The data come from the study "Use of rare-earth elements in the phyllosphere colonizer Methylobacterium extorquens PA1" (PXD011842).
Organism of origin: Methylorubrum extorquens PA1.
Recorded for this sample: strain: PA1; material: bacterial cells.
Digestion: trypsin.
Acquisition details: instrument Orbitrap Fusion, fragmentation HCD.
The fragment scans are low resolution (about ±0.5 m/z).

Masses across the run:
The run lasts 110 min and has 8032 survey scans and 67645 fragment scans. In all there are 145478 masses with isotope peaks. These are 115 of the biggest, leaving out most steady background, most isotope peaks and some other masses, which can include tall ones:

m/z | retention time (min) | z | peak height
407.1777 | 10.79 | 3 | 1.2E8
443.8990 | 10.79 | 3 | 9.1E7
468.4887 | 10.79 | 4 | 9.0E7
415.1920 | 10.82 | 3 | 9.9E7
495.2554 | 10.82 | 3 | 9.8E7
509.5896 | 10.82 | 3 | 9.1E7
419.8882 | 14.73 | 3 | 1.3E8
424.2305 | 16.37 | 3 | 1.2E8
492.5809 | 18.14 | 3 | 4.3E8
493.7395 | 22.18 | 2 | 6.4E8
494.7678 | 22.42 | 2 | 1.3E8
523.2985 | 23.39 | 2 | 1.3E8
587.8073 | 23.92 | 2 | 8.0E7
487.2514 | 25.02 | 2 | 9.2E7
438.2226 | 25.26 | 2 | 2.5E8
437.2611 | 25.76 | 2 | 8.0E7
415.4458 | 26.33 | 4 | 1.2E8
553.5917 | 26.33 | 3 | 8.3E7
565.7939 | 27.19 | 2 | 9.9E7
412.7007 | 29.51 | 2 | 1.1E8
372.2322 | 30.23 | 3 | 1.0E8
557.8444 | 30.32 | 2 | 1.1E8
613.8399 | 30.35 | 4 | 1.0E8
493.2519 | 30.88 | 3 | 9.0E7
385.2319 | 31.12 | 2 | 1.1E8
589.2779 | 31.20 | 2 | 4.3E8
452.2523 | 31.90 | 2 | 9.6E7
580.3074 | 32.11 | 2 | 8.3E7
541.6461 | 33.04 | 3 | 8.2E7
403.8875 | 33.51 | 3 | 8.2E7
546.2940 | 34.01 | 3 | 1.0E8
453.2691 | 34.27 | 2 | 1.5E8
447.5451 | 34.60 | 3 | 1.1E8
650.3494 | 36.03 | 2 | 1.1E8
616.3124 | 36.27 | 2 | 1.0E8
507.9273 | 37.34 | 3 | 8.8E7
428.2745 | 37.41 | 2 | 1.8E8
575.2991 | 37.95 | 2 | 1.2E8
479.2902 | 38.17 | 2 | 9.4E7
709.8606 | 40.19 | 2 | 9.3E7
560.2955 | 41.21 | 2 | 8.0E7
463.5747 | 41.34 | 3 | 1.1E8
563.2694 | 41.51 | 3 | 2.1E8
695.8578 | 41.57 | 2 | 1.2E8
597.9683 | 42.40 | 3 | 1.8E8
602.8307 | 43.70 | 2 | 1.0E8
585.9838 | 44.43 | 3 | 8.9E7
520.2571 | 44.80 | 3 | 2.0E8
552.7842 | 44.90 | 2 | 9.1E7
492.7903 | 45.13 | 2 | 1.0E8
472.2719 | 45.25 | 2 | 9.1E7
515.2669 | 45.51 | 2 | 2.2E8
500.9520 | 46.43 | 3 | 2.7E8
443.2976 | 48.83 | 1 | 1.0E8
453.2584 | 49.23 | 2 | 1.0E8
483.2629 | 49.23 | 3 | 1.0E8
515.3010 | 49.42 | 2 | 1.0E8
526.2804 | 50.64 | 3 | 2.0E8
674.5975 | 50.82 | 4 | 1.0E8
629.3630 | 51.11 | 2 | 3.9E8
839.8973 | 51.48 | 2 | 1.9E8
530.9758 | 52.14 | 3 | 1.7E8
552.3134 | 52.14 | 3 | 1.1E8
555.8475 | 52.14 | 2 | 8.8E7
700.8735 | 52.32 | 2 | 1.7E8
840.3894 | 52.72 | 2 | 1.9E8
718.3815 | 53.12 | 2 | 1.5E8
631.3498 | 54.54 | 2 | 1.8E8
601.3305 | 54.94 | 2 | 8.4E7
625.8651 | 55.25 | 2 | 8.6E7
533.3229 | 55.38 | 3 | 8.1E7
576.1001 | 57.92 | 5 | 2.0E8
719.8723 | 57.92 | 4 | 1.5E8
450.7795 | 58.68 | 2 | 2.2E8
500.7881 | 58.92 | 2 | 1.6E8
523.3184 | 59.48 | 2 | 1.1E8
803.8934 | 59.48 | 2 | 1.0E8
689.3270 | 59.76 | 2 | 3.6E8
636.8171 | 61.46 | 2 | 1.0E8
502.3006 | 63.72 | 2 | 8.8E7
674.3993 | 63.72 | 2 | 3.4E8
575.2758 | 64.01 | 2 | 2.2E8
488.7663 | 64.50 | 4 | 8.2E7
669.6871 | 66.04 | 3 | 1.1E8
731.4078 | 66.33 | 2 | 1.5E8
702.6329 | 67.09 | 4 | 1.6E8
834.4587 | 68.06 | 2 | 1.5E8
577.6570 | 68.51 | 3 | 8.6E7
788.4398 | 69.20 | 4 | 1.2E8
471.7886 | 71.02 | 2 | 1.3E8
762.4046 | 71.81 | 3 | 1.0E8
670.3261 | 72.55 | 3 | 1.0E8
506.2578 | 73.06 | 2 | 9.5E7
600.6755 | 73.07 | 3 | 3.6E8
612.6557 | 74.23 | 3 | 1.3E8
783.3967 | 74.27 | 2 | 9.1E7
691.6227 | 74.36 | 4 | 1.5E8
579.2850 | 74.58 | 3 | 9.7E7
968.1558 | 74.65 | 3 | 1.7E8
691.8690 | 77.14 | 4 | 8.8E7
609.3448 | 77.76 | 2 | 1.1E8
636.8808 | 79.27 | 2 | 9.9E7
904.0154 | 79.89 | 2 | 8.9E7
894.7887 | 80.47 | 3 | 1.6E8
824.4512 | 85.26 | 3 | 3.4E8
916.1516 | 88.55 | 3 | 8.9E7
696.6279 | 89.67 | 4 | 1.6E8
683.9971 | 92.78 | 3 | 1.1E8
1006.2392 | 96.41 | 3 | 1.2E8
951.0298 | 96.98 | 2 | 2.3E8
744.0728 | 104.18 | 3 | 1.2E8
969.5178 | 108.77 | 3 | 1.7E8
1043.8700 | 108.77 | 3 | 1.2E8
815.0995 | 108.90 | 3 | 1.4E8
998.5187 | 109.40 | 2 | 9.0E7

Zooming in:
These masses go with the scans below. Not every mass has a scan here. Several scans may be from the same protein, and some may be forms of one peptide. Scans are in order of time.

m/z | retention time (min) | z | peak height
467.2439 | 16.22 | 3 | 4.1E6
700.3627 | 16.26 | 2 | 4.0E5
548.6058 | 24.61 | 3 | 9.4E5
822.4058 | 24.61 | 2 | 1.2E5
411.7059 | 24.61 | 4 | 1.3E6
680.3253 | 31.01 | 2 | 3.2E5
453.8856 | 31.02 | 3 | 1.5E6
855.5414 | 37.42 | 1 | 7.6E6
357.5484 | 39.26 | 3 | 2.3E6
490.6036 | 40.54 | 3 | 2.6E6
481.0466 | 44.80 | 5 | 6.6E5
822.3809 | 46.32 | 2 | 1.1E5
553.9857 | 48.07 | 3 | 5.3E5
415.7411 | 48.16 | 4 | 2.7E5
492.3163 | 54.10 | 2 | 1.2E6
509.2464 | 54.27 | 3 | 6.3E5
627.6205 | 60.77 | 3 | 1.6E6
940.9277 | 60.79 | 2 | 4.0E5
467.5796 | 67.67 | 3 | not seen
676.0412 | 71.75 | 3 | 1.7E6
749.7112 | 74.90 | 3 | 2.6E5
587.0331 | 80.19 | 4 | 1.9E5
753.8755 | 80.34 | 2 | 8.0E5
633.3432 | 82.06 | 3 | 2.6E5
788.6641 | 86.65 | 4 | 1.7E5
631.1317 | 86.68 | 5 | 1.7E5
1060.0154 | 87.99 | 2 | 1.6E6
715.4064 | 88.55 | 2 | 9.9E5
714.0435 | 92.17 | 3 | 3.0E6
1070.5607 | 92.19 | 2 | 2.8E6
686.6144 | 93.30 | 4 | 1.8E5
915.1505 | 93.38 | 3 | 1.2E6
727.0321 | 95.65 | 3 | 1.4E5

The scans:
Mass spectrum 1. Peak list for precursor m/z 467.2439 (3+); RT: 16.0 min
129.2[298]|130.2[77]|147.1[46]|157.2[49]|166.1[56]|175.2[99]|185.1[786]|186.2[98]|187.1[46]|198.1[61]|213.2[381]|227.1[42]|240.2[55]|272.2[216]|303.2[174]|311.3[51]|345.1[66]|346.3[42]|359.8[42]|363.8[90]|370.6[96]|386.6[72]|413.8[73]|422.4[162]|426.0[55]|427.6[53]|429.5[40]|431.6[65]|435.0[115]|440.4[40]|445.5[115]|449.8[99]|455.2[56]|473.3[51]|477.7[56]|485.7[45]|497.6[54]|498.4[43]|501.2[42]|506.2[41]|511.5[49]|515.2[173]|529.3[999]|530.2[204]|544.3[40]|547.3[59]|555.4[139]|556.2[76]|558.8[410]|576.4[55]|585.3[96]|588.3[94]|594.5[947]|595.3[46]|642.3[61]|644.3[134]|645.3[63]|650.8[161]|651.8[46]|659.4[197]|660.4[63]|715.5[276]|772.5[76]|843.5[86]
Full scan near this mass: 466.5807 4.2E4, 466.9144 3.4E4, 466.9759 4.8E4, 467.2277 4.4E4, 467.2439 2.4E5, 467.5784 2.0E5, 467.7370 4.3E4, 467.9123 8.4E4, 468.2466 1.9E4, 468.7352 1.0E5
Best hit: VLASGEKADPEAGR, almost certain
Ion assignments: 175.2 [y(1) +R], 303.2 [y(3) +AG], 529.3 [y(5) +PE], 644.3 [y(6) +D], 715.5 [y(7) +A], 843.5 [y(8) +K], 422.4 [y(8)(2+)], 515.2 [y(10)(2+) +GE], 558.8 [y(11)(2+) +S], 594.5 [y(12)(2+) +A], 650.8 [y(13)(2+) +L], 213.2 [b(2) +VL], 157.2 [y(1)-H2O], 185.1 [a(2)], 530.2 [y(5)+i], 645.3 [y(6)+i]

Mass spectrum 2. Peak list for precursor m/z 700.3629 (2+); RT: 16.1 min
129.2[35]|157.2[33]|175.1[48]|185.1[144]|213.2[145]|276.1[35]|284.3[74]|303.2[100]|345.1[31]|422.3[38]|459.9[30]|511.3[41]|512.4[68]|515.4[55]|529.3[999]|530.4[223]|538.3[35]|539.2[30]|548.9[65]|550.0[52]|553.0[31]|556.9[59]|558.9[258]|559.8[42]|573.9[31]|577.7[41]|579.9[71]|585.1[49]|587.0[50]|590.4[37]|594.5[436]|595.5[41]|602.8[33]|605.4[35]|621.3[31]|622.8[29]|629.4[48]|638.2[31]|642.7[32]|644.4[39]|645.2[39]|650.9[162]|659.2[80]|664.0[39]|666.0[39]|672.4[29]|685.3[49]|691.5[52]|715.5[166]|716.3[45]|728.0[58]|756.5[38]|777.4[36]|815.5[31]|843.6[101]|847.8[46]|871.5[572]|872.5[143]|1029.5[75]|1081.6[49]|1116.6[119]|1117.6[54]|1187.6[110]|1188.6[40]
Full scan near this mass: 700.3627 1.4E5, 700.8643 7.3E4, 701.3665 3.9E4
Same neutral mass as scan 1, in a different charge state and at about the same time. The peaks in common include that scan's y(6), y(7), y(8), y(8)(2+), y(10)(2+), y(11)(2+), y(12)(2+) and y(13)(2+).
Best hit: VLASGEKADPEAGR, almost certain
Ion assignments: 175.1 [y(1) +R], 303.2 [y(3) +AG], 529.3 [y(5) +PE], 644.4 [y(6) +D], 715.5 [y(7) +A], 843.6 [y(8) +K], 422.3 [y(8)(2+)], 1029.5 [y(10) +GE], 515.4 [y(10)(2+)], 1116.6 [y(11) +S], 558.9 [y(11)(2+)], 1187.6 [y(12) +A], 594.5 [y(12)(2+)], 650.9 [y(13)(2+) +L], 213.2 [b(2) +VL], 284.3 [b(3) +A], 756.5 [b(8)], 871.5 [b(9) +D], 157.2 [y(1)-H2O], 511.3 [y(5)-H2O], 185.1 [a(2)], 691.5 [prec-H2O(2+)], 530.4 [y(5)+i], 872.5 [b(9)+i], 1117.6 [y(11)+i], 1188.6 [y(12)+i]

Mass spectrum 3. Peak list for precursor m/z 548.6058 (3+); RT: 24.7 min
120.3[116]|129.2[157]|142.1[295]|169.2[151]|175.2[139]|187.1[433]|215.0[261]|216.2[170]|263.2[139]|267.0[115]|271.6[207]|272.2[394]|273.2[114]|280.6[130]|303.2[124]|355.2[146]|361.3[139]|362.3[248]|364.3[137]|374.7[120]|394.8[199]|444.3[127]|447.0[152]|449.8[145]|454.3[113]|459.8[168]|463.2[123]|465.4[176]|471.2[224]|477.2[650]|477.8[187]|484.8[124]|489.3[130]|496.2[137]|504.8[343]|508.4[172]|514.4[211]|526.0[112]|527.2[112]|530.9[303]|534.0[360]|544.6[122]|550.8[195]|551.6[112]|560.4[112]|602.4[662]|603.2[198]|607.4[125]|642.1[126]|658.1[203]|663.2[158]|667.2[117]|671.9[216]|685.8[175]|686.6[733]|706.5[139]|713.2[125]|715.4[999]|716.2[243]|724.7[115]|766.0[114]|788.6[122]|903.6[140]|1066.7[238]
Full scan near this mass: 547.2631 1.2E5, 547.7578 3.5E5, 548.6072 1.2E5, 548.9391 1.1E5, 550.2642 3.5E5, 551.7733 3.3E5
Best hit: LTPEHYDLDEKQR, almost certain
Ion assignments: 175.2 [y(1) +R], 303.2 [y(2) +Q], 560.4 [y(4) +EK], 788.6 [y(6) +LD], 394.8 [y(6)(2+)], 903.6 [y(7) +D], 534.0 [y(8)(2+) +Y], 602.4 [y(9)(2+) +H], 667.2 [y(10)(2+) +E], 715.4 [y(11)(2+) +P], 477.2 [y(11)(3+)], 766.0 [y(12)(2+) +T], 215.0 [b(2) +LT], 607.4 [b(10)(2+)], 187.1 [a(2)]

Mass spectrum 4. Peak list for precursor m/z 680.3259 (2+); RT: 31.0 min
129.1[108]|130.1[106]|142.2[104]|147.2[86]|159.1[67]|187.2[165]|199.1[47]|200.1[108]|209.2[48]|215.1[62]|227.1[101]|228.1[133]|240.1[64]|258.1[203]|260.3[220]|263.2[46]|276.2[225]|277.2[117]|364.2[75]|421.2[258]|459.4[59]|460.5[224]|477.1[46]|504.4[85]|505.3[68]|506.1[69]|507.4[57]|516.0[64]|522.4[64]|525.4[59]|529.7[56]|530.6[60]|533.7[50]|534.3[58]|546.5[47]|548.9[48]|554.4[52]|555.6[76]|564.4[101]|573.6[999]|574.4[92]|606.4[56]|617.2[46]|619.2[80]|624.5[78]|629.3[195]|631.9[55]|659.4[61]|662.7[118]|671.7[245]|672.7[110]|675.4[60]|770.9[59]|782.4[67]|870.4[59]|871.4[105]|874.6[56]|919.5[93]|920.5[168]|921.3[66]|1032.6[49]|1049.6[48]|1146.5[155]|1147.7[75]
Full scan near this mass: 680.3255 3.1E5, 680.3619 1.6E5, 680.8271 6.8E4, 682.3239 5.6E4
Relative to scan 3, the neutral mass is about 284.16 Da lighter. Recurring here: that scan's b(2). Moved by the same mass, divided by the ion's charge: scan 3's y(4) to 276.2 (y(2) here), y(6) to 504.4 (y(4) here), y(7) to 619.2 (y(5) here), y(9)(2+) to 460.5 (y(7)(2+) here), y(11)(2+) to 573.6 (y(9)(2+) here).
Best hit: LTPEHYDLDEK, almost certain
Ion assignments: 147.2 [y(1) +K], 276.2 [y(2) +E], 504.4 [y(4) +LD], 619.2 [y(5) +D], 782.4 [y(6) +Y], 919.5 [y(7) +H], 460.5 [y(7)(2+)], 573.6 [y(9)(2+) +PE], 215.1 [b(2) +LT], 129.1 [y(1)-H2O], 258.1 [y(2)-H2O], 564.4 [y(9)-H2O(2+)], 187.2 [a(2)]

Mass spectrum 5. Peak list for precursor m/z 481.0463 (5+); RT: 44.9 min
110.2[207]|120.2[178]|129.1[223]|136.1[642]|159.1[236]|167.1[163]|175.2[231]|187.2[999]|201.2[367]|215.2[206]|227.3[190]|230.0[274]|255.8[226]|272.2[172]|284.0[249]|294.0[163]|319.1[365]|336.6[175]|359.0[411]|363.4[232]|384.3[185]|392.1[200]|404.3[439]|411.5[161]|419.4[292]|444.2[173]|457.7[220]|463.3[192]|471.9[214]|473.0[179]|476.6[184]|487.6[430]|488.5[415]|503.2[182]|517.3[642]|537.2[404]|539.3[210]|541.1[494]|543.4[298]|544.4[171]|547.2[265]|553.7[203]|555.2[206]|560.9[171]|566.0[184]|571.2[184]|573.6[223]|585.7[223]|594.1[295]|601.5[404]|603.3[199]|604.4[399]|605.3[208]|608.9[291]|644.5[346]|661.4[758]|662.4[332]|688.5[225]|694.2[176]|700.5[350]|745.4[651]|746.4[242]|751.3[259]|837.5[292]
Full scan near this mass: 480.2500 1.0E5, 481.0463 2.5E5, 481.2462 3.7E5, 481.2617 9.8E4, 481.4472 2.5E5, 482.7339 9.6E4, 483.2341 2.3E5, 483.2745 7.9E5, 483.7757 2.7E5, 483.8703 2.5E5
Best hit: EGDLYDAHNVTIVHHVNQALR, almost certain
Ion assignments: 175.2 [y(1) +R], 601.5 [y(5)], 700.5 [y(6) +V], 837.5 [y(7) +H], 419.4 [y(7)(2+)], 594.1 [y(10)(2+) +IVH], 644.5 [y(11)(2+) +T], 694.2 [y(12)(2+) +V], 751.3 [y(13)(2+) +N], 187.2 [b(2) +EG], 159.1 [a(2)], 110.2 [imm. H], 136.1 [imm. Y]

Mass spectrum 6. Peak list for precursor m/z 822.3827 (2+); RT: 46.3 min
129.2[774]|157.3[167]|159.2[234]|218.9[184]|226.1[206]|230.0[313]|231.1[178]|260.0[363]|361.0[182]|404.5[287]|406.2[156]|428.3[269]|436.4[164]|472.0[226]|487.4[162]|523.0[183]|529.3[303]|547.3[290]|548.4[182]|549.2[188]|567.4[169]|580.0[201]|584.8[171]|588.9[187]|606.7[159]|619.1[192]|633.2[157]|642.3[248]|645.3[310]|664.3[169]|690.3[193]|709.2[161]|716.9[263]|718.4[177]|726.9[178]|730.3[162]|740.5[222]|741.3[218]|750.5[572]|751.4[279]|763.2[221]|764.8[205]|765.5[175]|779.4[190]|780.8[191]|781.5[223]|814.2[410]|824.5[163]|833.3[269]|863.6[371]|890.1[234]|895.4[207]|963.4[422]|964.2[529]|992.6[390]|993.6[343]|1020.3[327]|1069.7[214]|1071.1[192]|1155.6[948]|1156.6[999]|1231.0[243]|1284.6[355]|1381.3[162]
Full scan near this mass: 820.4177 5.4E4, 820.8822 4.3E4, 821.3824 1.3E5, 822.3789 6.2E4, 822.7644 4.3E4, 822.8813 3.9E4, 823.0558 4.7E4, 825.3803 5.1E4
Best hit: DNMKYELSQMTQR, almost certain
Ion assignments: 404.5 [y(3) +TQR], 750.5 [y(6) +SQM], 863.6 [y(7) +L], 992.6 [y(8) +E], 1155.6 [y(9) +Y], 642.3 [y(10)(2+) +K], 230.0 [b(2) +DN], 781.5 [b(6)], 157.3 [y(1)-H2O], 751.4 [y(6)+i]

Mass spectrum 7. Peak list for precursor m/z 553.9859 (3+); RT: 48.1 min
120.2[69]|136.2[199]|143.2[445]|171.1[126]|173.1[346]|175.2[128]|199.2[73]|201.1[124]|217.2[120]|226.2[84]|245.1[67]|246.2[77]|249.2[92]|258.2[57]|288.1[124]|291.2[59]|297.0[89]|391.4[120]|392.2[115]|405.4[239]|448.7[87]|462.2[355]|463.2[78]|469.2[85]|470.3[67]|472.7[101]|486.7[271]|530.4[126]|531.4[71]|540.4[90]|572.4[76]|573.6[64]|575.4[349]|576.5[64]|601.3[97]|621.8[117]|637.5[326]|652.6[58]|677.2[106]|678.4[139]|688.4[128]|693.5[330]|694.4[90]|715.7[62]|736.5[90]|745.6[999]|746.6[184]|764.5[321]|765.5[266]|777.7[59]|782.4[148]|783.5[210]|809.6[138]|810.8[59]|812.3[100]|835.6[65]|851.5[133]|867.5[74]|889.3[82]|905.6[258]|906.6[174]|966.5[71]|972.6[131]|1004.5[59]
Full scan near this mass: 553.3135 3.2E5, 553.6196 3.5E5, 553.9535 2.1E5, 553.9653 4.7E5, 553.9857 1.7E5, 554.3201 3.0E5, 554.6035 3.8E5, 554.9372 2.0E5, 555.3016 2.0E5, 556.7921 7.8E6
Best hit: KKDLPGGLYIIGTER, almost certain
Ion assignments: 175.2 [y(1) +R], 462.2 [y(4) +GTE], 575.4 [y(5) +I], 688.4 [y(6) +I], 851.5 [y(7) +Y], 809.6 [b(8)], 405.4 [b(8)(2+)], 972.6 [b(9) +Y], 486.7 [b(9)(2+)], 693.5 [y(13)-H2O(2+)], 678.4 [b(7)-H2O], 136.2 [imm. Y], 463.2 [y(4)+i], 576.5 [y(5)+i]

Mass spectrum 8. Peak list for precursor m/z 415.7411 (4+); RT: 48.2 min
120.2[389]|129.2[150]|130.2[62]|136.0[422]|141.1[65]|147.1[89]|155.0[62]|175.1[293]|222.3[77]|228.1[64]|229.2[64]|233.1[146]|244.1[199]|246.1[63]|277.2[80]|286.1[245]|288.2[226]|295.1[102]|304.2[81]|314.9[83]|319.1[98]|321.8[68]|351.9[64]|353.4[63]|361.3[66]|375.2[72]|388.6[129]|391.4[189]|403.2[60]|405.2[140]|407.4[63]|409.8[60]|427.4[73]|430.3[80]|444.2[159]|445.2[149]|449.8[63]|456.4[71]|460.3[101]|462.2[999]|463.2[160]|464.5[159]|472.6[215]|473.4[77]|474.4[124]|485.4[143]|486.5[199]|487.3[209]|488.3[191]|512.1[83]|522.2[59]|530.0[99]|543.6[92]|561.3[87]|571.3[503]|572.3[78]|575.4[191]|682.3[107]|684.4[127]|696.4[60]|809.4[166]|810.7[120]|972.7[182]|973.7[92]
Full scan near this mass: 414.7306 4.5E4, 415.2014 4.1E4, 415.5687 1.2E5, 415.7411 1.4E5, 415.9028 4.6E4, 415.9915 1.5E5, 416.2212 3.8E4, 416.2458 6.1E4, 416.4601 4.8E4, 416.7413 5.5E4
The same neutral mass as scan 7, in a different charge state and at about the same time. Recurring here: scan 7's b(8), b(9), y(1), y(4) and y(5).
Best hit: KKDLPGGLYIIGTER, almost certain
Ion assignments: 175.1 [y(1) +R], 304.2 [y(2) +E], 405.2 [y(3) +T], 462.2 [y(4) +G], 575.4 [y(5) +I], 288.2 [y(5)(2+)], 129.2 [b(2)(2+) +KK], 485.4 [b(4) +DL], 696.4 [b(7) +PGG], 233.1 [b(7)(3+)], 809.4 [b(8) +L], 972.7 [b(9) +Y], 543.6 [b(10)(2+) +I], 286.1 [y(2)-H2O], 444.2 [y(4)-H2O], 120.2 [b(2)-H2O(2+)], 136.0 [imm. Y], 463.2 [y(4)+i], 973.7 [b(9)+i]

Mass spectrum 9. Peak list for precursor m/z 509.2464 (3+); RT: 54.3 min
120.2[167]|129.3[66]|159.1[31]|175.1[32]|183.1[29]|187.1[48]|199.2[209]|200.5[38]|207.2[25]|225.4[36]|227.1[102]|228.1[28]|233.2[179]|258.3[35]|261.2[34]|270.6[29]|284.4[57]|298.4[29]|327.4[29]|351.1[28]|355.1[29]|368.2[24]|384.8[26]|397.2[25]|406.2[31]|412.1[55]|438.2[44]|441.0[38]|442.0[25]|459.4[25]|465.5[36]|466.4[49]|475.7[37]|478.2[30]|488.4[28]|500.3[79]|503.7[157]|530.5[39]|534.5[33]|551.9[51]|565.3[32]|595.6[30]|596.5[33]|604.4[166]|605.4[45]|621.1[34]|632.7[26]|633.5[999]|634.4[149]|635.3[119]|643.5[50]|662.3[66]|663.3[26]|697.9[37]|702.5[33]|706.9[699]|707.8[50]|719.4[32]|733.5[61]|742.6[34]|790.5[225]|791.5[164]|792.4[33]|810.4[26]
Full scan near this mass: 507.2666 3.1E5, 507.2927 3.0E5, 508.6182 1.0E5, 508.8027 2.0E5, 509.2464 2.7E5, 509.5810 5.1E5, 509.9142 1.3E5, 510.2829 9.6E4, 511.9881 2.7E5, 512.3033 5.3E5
Best hit: IFGSDRMDGMLQR, almost certain
Ion assignments: 175.1 [y(1) +R], 604.4 [y(5)], 719.4 [y(6) +D], 633.5 [y(11)(2+)], 706.9 [y(12)(2+) +F], 261.2 [b(2) +IF], 233.2 [a(2)], 120.2 [imm. F], 605.4 [y(5)+i]

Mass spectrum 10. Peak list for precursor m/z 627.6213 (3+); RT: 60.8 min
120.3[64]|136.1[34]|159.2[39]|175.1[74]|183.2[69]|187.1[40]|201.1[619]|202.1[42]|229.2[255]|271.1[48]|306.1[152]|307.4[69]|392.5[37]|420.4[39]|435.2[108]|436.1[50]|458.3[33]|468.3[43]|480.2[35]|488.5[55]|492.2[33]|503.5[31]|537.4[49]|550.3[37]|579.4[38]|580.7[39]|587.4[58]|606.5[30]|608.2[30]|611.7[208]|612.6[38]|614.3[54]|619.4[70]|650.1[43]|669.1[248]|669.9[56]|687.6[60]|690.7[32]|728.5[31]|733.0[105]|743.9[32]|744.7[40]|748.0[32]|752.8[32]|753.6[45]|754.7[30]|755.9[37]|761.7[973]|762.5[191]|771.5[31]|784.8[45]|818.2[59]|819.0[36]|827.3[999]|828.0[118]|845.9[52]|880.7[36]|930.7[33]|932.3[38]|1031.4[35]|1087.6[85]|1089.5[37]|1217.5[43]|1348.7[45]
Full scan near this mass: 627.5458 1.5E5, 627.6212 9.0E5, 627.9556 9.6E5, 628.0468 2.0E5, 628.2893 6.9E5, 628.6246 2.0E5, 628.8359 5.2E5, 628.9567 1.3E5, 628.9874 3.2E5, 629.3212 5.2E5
Best hit: DLMGQDSVRETVDEMR, almost certain
Ion assignments: 175.1 [y(1) +R], 306.1 [y(2) +M], 435.2 [y(3) +E], 550.3 [y(4) +D], 611.7 [y(10)(2+)], 669.1 [y(11)(2+) +D], 733.0 [y(12)(2+) +Q], 761.7 [y(13)(2+) +G], 827.3 [y(14)(2+) +M], 229.2 [b(2) +DL], 201.1 [a(2)]

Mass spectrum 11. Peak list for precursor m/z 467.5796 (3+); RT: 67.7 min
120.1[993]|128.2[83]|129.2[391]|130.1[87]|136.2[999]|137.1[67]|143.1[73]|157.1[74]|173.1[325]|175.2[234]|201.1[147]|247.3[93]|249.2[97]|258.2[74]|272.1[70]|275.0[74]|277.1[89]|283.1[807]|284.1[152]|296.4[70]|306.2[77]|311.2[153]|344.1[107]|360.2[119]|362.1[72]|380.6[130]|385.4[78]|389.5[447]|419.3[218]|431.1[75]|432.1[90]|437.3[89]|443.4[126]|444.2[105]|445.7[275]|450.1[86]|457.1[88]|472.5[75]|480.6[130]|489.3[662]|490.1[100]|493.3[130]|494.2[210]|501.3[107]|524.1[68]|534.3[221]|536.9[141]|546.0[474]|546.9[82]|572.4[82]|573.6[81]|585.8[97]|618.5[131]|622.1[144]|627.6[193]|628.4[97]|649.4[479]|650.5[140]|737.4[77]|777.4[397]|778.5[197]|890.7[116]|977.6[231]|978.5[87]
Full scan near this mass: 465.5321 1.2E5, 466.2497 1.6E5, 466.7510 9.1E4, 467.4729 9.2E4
Best hit: FYLSLKDDLMR, almost certain
Ion assignments: 175.2 [y(1) +R], 306.2 [y(2) +M], 419.3 [y(3) +L], 534.3 [y(4) +D], 649.4 [y(5) +D], 777.4 [y(6) +K], 389.5 [y(6)(2+)], 890.7 [y(7) +L], 445.7 [y(7)(2+)], 977.6 [y(8) +S], 489.3 [y(8)(2+)], 546.0 [y(9)(2+) +L], 627.6 [y(10)(2+) +Y], 311.2 [b(2) +FY], 157.1 [y(1)-H2O], 618.5 [y(10)-H2O(2+)], 493.3 [b(4)-H2O], 283.1 [a(2)], 120.1 [imm. F], 136.2 [imm. Y], 650.5 [y(5)+i], 778.5 [y(6)+i], 978.5 [y(8)+i]

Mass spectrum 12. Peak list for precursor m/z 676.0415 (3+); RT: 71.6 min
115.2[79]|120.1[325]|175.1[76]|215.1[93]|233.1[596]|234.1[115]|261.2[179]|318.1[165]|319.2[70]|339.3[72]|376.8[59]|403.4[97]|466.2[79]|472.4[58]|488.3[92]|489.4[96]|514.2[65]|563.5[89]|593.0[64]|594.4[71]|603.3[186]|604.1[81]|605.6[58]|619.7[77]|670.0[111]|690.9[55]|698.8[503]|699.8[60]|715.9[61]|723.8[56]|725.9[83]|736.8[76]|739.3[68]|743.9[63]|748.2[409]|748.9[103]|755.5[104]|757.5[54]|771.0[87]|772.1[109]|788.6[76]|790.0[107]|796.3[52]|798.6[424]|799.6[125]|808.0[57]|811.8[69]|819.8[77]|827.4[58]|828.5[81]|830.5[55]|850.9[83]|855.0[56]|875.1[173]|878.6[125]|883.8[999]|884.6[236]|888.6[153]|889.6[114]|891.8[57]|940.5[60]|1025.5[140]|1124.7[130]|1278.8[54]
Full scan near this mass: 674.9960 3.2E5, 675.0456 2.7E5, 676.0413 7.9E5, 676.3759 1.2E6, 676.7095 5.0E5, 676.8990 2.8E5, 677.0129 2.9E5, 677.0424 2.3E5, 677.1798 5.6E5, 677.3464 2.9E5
Best hit: FLGLTVGTIVHGLDDGQRK, almost certain
Ion assignments: 488.3 [y(4)], 603.3 [y(5) +D], 888.6 [y(8) +GLD], 1025.5 [y(9) +H], 1124.7 [y(10) +V], 619.7 [y(11)(2+) +I], 670.0 [y(12)(2+) +T], 698.8 [y(13)(2+) +G], 466.2 [y(13)(3+)], 748.2 [y(14)(2+) +V], 855.0 [y(16)(2+) +LT], 883.8 [y(17)(2+) +G], 261.2 [b(2) +FL], 318.1 [b(3) +G], 233.1 [a(2)], 403.4 [a(4)], 798.6 [y(15)(2+) or b(16)(2+)], 120.1 [imm. F]

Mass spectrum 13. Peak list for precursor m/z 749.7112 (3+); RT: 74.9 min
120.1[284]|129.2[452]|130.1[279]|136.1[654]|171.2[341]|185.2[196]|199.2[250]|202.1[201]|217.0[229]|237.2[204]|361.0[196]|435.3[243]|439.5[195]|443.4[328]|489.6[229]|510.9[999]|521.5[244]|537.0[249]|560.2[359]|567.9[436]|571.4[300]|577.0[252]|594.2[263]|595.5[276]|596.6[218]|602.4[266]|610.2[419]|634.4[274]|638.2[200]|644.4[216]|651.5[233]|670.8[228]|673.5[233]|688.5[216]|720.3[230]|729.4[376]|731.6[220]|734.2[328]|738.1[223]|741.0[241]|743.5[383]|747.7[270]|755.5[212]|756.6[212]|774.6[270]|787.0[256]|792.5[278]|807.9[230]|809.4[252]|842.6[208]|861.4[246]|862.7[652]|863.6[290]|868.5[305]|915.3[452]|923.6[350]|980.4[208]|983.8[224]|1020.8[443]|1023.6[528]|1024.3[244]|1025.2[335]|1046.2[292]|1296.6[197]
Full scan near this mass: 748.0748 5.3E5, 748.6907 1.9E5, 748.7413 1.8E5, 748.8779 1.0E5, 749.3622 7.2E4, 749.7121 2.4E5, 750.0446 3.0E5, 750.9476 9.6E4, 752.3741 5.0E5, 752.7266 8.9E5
Best hit: KAGYTLLDYSDPNALTDVYK, almost certain
Ion assignments: 809.4 [y(7)], 923.6 [y(8) +N], 1020.8 [y(9) +P], 510.9 [y(9)(2+)], 521.5 [b(5)], 634.4 [b(6) +L], 747.7 [b(7) +L], 720.3 [b(13)(2+)], 755.5 [b(14)(2+) +A], 792.5 [y(7)-NH3], 129.2 [y(1)-H2O or b(3)(2+)], 862.7 [b(16)(2+) or b(8)], 136.1 [imm. Y]

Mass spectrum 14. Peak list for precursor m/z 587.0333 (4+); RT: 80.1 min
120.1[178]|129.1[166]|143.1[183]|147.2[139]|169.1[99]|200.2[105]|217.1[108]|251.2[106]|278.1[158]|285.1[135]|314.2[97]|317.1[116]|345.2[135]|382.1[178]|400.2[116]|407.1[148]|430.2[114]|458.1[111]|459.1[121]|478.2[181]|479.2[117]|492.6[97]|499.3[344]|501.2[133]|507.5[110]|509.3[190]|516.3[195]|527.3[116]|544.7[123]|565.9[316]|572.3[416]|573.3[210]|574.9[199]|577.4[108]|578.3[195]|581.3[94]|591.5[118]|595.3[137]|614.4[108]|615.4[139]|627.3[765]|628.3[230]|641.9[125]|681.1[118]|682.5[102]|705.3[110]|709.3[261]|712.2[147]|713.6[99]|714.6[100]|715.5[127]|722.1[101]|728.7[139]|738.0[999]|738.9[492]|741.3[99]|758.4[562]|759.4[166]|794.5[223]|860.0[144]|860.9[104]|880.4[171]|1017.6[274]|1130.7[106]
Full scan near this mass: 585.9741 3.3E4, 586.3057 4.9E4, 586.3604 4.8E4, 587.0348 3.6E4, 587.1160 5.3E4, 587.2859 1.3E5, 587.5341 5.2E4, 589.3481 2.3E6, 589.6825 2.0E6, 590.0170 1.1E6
Best hit: HFDVQMIGGMVLHESGISEMK, almost certain
Ion assignments: 147.2 [y(1) +K], 278.1 [y(2) +M], 407.1 [y(3) +E], 880.4 [y(8)], 1017.6 [y(9) +H], 509.3 [y(9)(2+)], 1130.7 [y(10) +L], 565.9 [y(10)(2+)], 615.4 [y(11)(2+) +V], 681.1 [y(12)(2+) +M], 709.3 [y(13)(2+) +G], 738.0 [y(14)(2+) +G], 794.5 [y(15)(2+) +I], 860.0 [y(16)(2+) +M], 285.1 [b(2) +HF], 143.1 [b(2)(2+)], 400.2 [b(3) +D], 499.3 [b(4) +V], 627.3 [b(5) +Q], 314.2 [b(5)(2+)], 758.4 [b(6) +M], 129.1 [y(1)-H2O], 382.1 [b(3)-H2O], 741.3 [b(6)-NH3], 120.1 [imm. F], 628.3 [b(5)+i], 759.4 [b(6)+i]

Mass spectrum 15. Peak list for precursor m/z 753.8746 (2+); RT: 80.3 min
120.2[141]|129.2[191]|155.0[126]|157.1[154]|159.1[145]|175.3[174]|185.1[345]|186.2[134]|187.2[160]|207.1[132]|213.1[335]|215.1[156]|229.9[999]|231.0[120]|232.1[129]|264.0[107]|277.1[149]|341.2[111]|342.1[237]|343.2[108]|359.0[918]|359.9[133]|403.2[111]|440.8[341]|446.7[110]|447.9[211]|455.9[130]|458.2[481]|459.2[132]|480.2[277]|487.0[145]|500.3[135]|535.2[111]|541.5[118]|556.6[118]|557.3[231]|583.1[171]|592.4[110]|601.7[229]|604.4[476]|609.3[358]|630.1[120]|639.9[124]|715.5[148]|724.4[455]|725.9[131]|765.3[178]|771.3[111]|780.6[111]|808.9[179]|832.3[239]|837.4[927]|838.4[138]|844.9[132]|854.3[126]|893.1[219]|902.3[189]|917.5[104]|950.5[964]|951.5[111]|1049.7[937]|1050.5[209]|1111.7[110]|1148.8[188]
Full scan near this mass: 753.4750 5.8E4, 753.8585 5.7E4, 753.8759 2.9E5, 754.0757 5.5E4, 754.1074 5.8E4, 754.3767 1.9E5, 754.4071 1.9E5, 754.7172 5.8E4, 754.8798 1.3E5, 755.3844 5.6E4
Best hit: NDEVVIIDEFTGR, almost certain
Ion assignments: 175.3 [y(1) +R], 232.1 [y(2) +G], 480.2 [y(4) +FT], 609.3 [y(5) +E], 724.4 [y(6) +D], 837.4 [y(7) +I], 950.5 [y(8) +I], 1049.7 [y(9) +V], 1148.8 [y(10) +V], 229.9 [b(2) +ND], 359.0 [b(3) +E], 458.2 [b(4) +V], 557.3 [b(5) +V], 157.1 [y(1)-H2O], 215.1 [y(2)-NH3], 213.1 [b(2)-NH3], 341.2 [b(3)-H2O], 342.1 [b(3)-NH3], 120.2 [imm. F], 359.9 [b(3)+i], 459.2 [b(4)+i], 838.4 [y(7)+i], 951.5 [y(8)+i], 1050.5 [y(9)+i]

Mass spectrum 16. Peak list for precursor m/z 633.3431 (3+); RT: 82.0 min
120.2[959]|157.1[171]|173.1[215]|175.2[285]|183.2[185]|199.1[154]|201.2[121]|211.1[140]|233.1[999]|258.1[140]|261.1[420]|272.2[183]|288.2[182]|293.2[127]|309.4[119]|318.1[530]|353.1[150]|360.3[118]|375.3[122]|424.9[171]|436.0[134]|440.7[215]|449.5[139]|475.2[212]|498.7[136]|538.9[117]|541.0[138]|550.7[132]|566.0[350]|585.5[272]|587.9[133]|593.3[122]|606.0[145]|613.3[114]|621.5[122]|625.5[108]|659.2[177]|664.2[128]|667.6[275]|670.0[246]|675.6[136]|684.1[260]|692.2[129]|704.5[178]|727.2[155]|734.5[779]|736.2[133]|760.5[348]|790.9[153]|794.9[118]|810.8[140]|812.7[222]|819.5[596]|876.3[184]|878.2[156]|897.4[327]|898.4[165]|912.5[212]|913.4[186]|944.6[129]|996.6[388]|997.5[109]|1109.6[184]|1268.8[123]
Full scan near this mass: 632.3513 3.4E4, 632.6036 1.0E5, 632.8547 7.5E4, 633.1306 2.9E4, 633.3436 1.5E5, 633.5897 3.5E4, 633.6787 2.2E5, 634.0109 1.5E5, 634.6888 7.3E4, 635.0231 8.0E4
Relative to scan 12, the neutral mass is about 128.10 Da lighter. The peaks in common include scan 12's b(2) and b(3). Moved by the same mass: scan 12's y(4) to 360.3 (y(3) here), y(5) to 475.2 (y(4) here), y(8) to 760.5 (y(7) here), y(9) to 897.4 (y(8) here), y(10) to 996.6 (y(9) here).
Best hit: FLGLTVGTIVHGLDDGQR, almost certain
Ion assignments: 175.2 [y(1) +R], 360.3 [y(3) +GQ], 475.2 [y(4) +D], 760.5 [y(7) +GLD], 897.4 [y(8) +H], 996.6 [y(9) +V], 498.7 [y(9)(2+)], 1109.6 [y(10) +I], 606.0 [y(11)(2+) +T], 684.1 [y(13)(2+) +VG], 734.5 [y(14)(2+) +T], 790.9 [y(15)(2+) +L], 819.5 [y(16)(2+) +G], 876.3 [y(17)(2+) +L], 261.1 [b(2) +FL], 318.1 [b(3) +G], 157.1 [y(1)-H2O], 625.5 [y(12)-H2O(2+)], 613.3 [b(6)-H2O], 233.1 [a(2)], 120.2 [imm. F], 898.4 [y(8)+i], 997.5 [y(9)+i]

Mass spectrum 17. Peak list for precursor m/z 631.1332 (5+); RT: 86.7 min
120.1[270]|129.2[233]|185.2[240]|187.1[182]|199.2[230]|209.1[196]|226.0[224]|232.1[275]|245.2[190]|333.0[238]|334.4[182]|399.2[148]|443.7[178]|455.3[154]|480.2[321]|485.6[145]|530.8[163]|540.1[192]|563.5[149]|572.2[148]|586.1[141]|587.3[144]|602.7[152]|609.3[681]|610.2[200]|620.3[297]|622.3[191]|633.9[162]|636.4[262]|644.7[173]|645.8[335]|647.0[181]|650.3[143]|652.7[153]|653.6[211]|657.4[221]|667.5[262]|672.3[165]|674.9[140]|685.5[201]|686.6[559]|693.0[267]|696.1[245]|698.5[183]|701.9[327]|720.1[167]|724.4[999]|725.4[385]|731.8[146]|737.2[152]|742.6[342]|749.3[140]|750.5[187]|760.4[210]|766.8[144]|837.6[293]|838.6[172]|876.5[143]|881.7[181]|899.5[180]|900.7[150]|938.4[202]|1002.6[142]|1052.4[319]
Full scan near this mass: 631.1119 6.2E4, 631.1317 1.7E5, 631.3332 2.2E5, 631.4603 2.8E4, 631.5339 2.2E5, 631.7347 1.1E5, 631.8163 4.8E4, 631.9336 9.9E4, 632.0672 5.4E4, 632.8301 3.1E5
Relative to scan 15, the neutral mass is about 1644.89 Da heavier. Recurring here: that scan's y(2), y(4), y(5) and y(6).
Best hit: AHTLFTLDKDYIVKNDEVVIIDEFTGR, almost certain
Ion assignments: 232.1 [y(2) +GR], 333.0 [y(3) +T], 480.2 [y(4) +F], 609.3 [y(5) +E], 724.4 [y(6) +D], 209.1 [b(2) +AH], 899.5 [b(8)], 938.4 [b(16)(2+)], 1002.6 [b(17)(2+) +E], 1052.4 [b(18)(2+) +V], 701.9 [b(18)(3+)], 120.1 [imm. F], 610.2 [y(5)+i], 725.4 [y(6)+i]

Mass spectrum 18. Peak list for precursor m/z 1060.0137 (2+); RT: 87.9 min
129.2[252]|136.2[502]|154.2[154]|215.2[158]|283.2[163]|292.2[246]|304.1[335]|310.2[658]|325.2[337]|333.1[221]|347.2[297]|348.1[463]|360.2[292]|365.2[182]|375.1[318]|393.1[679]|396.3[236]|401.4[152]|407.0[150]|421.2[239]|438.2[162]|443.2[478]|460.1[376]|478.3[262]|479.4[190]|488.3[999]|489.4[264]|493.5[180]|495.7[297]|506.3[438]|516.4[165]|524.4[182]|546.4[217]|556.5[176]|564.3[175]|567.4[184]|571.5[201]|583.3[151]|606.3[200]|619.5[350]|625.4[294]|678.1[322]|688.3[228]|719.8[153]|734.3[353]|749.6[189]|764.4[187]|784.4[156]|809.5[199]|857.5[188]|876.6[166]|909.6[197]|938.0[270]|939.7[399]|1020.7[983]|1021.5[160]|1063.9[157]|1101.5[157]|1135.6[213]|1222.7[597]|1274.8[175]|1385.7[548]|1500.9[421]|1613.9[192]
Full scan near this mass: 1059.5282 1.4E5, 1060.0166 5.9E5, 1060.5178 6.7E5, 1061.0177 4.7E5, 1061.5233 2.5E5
Compared with scan 13, the neutral mass is about 128.10 Da lighter. Recurring here: that scan's y(7) and y(9). Moved by the same mass: that scan's b(5) to 393.1 (b(4) here), b(6) to 506.3 (b(5) here), b(7) to 619.5 (b(6) here).
Best hit: AGYTLLDYSDPNALTDVYK, almost certain
Ion assignments: 310.2 [y(2) +YK], 524.4 [y(4) +DV], 625.4 [y(5) +T], 809.5 [y(7) +AL], 1020.7 [y(9) +PN], 1135.6 [y(10) +D], 1222.7 [y(11) +S], 1385.7 [y(12) +Y], 1500.9 [y(13) +D], 1613.9 [y(14) +L], 129.2 [b(2) +AG], 292.2 [b(3) +Y], 393.1 [b(4) +T], 506.3 [b(5) +L], 619.5 [b(6) +L], 734.3 [b(7) +D], 375.1 [b(4)-H2O], 488.3 [b(5)-H2O], 365.2 [a(4)], 478.3 [a(5)], 136.2 [imm. Y], 489.4 [b(5)-H2O+i], 1021.5 [y(9)+i]

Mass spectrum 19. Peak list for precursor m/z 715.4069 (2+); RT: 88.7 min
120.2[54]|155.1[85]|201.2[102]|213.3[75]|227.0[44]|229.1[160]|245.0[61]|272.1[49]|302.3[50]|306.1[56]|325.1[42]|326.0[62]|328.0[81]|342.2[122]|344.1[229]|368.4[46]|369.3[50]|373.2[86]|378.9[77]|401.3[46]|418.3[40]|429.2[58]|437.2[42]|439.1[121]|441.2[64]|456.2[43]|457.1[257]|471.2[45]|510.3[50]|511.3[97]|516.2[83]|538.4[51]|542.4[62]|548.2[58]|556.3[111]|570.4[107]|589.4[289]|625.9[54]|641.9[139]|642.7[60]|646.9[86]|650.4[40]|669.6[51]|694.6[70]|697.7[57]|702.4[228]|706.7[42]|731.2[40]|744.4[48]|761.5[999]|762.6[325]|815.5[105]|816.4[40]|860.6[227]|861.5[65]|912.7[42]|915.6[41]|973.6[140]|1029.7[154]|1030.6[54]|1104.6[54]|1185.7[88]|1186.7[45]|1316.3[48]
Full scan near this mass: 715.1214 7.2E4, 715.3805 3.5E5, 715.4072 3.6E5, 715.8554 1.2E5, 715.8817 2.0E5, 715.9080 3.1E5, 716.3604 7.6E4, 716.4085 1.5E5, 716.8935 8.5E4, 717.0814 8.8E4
Best hit: LDDLLVPAFATVR, almost certain
Ion assignments: 761.5 [y(7)], 860.6 [y(8) +V], 973.6 [y(9) +L], 229.1 [b(2) +LD], 344.1 [b(3) +D], 457.1 [b(4) +L], 570.4 [b(5) +L], 744.4 [y(7)-NH3], 326.0 [b(3)-H2O], 439.1 [b(4)-H2O], 201.2 [a(2)], 542.4 [a(5)], 120.2 [imm. F], 762.6 [y(7)+i], 861.5 [y(8)+i]

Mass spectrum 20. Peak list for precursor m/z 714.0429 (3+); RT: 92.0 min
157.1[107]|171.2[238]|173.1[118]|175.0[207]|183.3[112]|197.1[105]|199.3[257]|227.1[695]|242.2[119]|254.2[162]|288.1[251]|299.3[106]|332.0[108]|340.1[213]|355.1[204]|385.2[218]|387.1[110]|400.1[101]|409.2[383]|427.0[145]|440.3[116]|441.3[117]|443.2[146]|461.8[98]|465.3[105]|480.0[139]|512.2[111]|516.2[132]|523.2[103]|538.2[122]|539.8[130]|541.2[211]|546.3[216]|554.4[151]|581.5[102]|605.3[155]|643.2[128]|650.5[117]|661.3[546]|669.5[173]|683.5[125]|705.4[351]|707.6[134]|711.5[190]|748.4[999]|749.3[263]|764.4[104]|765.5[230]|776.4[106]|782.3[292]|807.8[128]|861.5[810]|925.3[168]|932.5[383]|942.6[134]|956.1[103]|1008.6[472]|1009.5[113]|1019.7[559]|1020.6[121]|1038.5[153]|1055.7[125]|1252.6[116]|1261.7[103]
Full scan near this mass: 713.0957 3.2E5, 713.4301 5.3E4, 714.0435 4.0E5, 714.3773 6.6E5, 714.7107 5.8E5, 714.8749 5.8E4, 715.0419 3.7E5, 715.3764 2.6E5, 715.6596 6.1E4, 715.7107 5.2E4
Best hit: VAAINALEPEISALSDEELR, almost certain
Ion assignments: 175.0 [y(1) +R], 288.1 [y(2) +L], 546.3 [y(4) +EE], 661.3 [y(5) +D], 748.4 [y(6) +S], 861.5 [y(7) +L], 932.5 [y(8) +A], 1019.7 [y(9) +S], 1261.7 [y(11) +EI], 171.2 [b(2) +VA], 242.2 [b(3) +A], 355.1 [b(4) +I], 782.3 [b(8)], 1008.6 [b(10) +PE], 605.3 [b(12)(2+) +IS], 157.1 [y(1)-H2O], 523.2 [b(6)-NH3], 764.4 [b(8)-H2O], 765.5 [b(8)-NH3], 441.3 [a(5)], 749.3 [y(6)+i], 1009.5 [b(10)+i], 1020.6 [y(9)+i]

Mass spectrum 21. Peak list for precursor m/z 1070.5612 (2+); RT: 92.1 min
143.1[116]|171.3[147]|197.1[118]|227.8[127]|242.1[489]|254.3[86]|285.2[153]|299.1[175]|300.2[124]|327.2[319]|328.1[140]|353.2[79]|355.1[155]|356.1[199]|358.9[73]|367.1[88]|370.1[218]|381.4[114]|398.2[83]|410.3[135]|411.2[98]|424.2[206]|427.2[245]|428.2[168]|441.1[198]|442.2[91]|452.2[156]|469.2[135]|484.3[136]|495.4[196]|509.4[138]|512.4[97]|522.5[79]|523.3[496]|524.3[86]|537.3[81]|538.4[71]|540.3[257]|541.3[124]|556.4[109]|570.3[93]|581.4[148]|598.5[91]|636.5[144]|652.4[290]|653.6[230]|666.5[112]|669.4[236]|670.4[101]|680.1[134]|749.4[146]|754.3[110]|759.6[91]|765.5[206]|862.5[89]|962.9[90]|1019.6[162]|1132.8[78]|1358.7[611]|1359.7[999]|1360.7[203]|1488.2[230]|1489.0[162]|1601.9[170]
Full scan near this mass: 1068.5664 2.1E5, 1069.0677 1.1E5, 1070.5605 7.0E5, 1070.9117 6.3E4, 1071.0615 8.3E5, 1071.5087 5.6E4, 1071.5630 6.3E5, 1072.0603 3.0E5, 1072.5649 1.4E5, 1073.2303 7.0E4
The same neutral mass as scan 20, at another charge and at about the same time. The peaks in common include that scan's b(2), b(3), b(4) and y(9).
Best hit: VAAINALEPEISALSDEELR, highly likely
Ion assignments: 1019.6 [y(9)], 1132.8 [y(10) +I], 1358.7 [y(12) +PE], 680.1 [y(12)(2+)], 171.3 [b(2) +VA], 242.1 [b(3) +A], 355.1 [b(4) +I], 469.2 [b(5) +N], 540.3 [b(6) +A], 452.2 [b(5)-NH3], 522.5 [b(6)-H2O], 523.3 [b(6)-NH3], 636.5 [b(7)-NH3], 765.5 [b(8)-NH3], 862.5 [b(9)-NH3], 143.1 [a(2)], 327.2 [a(4)], 512.4 [a(6)], 524.3 [b(6)-NH3+i], 541.3 [b(6)+i]

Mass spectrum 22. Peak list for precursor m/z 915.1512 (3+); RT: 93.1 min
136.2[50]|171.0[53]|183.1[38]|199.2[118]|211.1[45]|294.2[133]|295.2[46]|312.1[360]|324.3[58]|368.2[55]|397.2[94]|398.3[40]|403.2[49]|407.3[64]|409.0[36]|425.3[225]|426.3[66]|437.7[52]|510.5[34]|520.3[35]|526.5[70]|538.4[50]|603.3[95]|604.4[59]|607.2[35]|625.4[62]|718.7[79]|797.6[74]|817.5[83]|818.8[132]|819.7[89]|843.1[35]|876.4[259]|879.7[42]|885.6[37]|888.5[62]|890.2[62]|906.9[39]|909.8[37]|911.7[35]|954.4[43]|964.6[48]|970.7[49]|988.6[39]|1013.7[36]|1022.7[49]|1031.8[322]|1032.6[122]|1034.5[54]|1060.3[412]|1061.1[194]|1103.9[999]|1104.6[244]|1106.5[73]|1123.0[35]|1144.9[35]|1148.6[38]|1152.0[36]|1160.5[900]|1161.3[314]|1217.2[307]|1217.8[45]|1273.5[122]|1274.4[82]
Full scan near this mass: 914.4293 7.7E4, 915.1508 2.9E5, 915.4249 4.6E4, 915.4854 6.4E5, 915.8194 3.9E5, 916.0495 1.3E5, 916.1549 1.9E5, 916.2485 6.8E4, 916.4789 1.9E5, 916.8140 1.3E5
Best hit: TPLIISGPVDDRSELYVAVDTVMPR, almost certain
Ion assignments: 403.2 [y(3) +MPR], 603.3 [y(5) +TV], 817.5 [y(7) +VD], 888.5 [y(8) +A], 818.8 [y(14)(2+)], 876.4 [y(15)(2+) +D], 1031.8 [y(18)(2+) +PVD], 1060.3 [y(19)(2+) +G], 1103.9 [y(20)(2+) +S], 1160.5 [y(21)(2+) +I], 1273.5 [y(23)(2+) +LI], 199.2 [b(2) +TP], 312.1 [b(3) +L], 425.3 [b(4) +I], 538.4 [b(5) +I], 625.4 [b(6) +S], 797.6 [b(15)(2+)], 1013.7 [b(19)(2+)], 294.2 [b(3)-H2O], 407.3 [b(4)-H2O], 520.3 [b(5)-H2O], 171.0 [a(2)], 397.2 [a(4)], 136.2 [imm. Y], 426.3 [b(4)+i]

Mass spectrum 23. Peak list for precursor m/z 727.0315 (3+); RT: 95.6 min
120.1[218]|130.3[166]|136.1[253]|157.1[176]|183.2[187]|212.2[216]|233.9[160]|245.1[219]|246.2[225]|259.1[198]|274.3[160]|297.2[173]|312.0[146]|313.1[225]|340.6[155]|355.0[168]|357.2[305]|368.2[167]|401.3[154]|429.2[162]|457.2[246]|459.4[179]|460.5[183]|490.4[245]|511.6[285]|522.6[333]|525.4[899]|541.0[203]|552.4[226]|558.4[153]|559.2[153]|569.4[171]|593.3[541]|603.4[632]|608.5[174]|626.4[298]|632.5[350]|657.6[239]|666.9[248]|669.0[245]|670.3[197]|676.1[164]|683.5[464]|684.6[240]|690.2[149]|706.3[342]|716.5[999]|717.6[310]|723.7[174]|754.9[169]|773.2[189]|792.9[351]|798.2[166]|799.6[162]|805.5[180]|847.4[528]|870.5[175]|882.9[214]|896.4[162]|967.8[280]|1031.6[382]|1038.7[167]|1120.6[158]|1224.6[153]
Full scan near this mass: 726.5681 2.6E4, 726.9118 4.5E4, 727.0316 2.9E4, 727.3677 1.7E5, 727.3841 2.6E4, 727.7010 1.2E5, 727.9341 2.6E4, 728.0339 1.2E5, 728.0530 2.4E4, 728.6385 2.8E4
Best hit: (carb)-GHHFAIVDEVDSILIDEAR, more likely than not
Ion assignments: 246.2 [y(2) +AR], 490.4 [y(4) +DE], 603.4 [y(5) +I], 716.5 [y(6) +L], 1031.6 [y(9) +DSI], 593.3 [b(5)], 297.2 [b(5)(2+)], 706.3 [b(6) +I], 805.5 [b(7) +V], 525.4 [b(9)(2+) +DE], 632.5 [b(11)(2+) +VD], 676.1 [b(12)(2+) +S], 967.8 [b(17)(2+)], 357.2 [b(3)-H2O], 666.9 [b(12)-H2O(2+)], 120.1 [imm. F], 717.6 [y(6)+i]

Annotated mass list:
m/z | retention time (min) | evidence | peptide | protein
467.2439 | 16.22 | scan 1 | VLASGEKADPEAGR | secA
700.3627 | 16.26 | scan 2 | VLASGEKADPEAGR | secA
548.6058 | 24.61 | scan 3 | LTPEHYDLDEKQR | secA
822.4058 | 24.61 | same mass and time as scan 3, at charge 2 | LTPEHYDLDEKQR | secA
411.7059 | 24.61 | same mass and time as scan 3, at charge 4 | LTPEHYDLDEKQR | secA
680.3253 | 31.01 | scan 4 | LTPEHYDLDEK | secA
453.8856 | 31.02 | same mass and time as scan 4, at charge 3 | LTPEHYDLDEK | secA
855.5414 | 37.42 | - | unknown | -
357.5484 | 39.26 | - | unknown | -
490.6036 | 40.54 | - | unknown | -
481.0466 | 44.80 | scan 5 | EGDLYDAHNVTIVHHVNQALR | secA
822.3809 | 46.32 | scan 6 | DNMKYELSQMTQR | secA
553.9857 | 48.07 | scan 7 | KKDLPGGLYIIGTER | secA
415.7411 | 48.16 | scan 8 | KKDLPGGLYIIGTER | secA
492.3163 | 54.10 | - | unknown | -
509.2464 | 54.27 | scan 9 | IFGSDRMDGMLQR | secA
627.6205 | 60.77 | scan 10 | DLMGQDSVRETVDEMR | secA
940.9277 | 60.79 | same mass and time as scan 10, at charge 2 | DLMGQDSVRETVDEMR | secA
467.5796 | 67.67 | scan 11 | FYLSLKDDLMR | secA
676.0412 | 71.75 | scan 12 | FLGLTVGTIVHGLDDGQRK | secA
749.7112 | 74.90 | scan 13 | KAGYTLLDYSDPNALTDVYK | secA
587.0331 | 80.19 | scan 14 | HFDVQMIGGMVLHESGISEMK | secA
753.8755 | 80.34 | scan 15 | NDEVVIIDEFTGR | secA
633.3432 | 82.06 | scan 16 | FLGLTVGTIVHGLDDGQR | secA
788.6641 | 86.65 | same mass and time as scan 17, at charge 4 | AHTLFTLDKDYIVKNDEVVIIDEFTGR | secA
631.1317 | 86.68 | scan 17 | AHTLFTLDKDYIVKNDEVVIIDEFTGR | secA
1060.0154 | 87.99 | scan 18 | AGYTLLDYSDPNALTDVYK | secA
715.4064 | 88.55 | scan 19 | LDDLLVPAFATVR | secA
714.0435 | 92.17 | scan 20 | VAAINALEPEISALSDEELR | secA (or a close relative)
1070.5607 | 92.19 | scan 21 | VAAINALEPEISALSDEELR | secA (or a close relative)
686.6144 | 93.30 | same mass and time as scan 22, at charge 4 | TPLIISGPVDDRSELYVAVDTVMPR | secA
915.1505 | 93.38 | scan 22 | TPLIISGPVDDRSELYVAVDTVMPR | secA
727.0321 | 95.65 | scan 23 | (carb)-GHHFAIVDEVDSILIDEAR (uncertain) | secA, if the peptide is right

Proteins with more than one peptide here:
- Scans 1, 2, 3, 4, 5, 6, 7, 8, 9, 10, 11, 12, 13, 14, 15, 16, 17, 18, 19, 20, 21 and 22: 19 peptides of Protein translocase subunit SecA (secA, B7KUB4, Methylorubrum extorquens). These scans cover residues 25-44, 60-72, 83-103, 149-167, 189-201, 221-258, 282-329, 458-477, 566-594, 619-642 and 698-713 of its 970 residues. 1 of the peptides could also come from a close relative. Scan 23 may belong here too.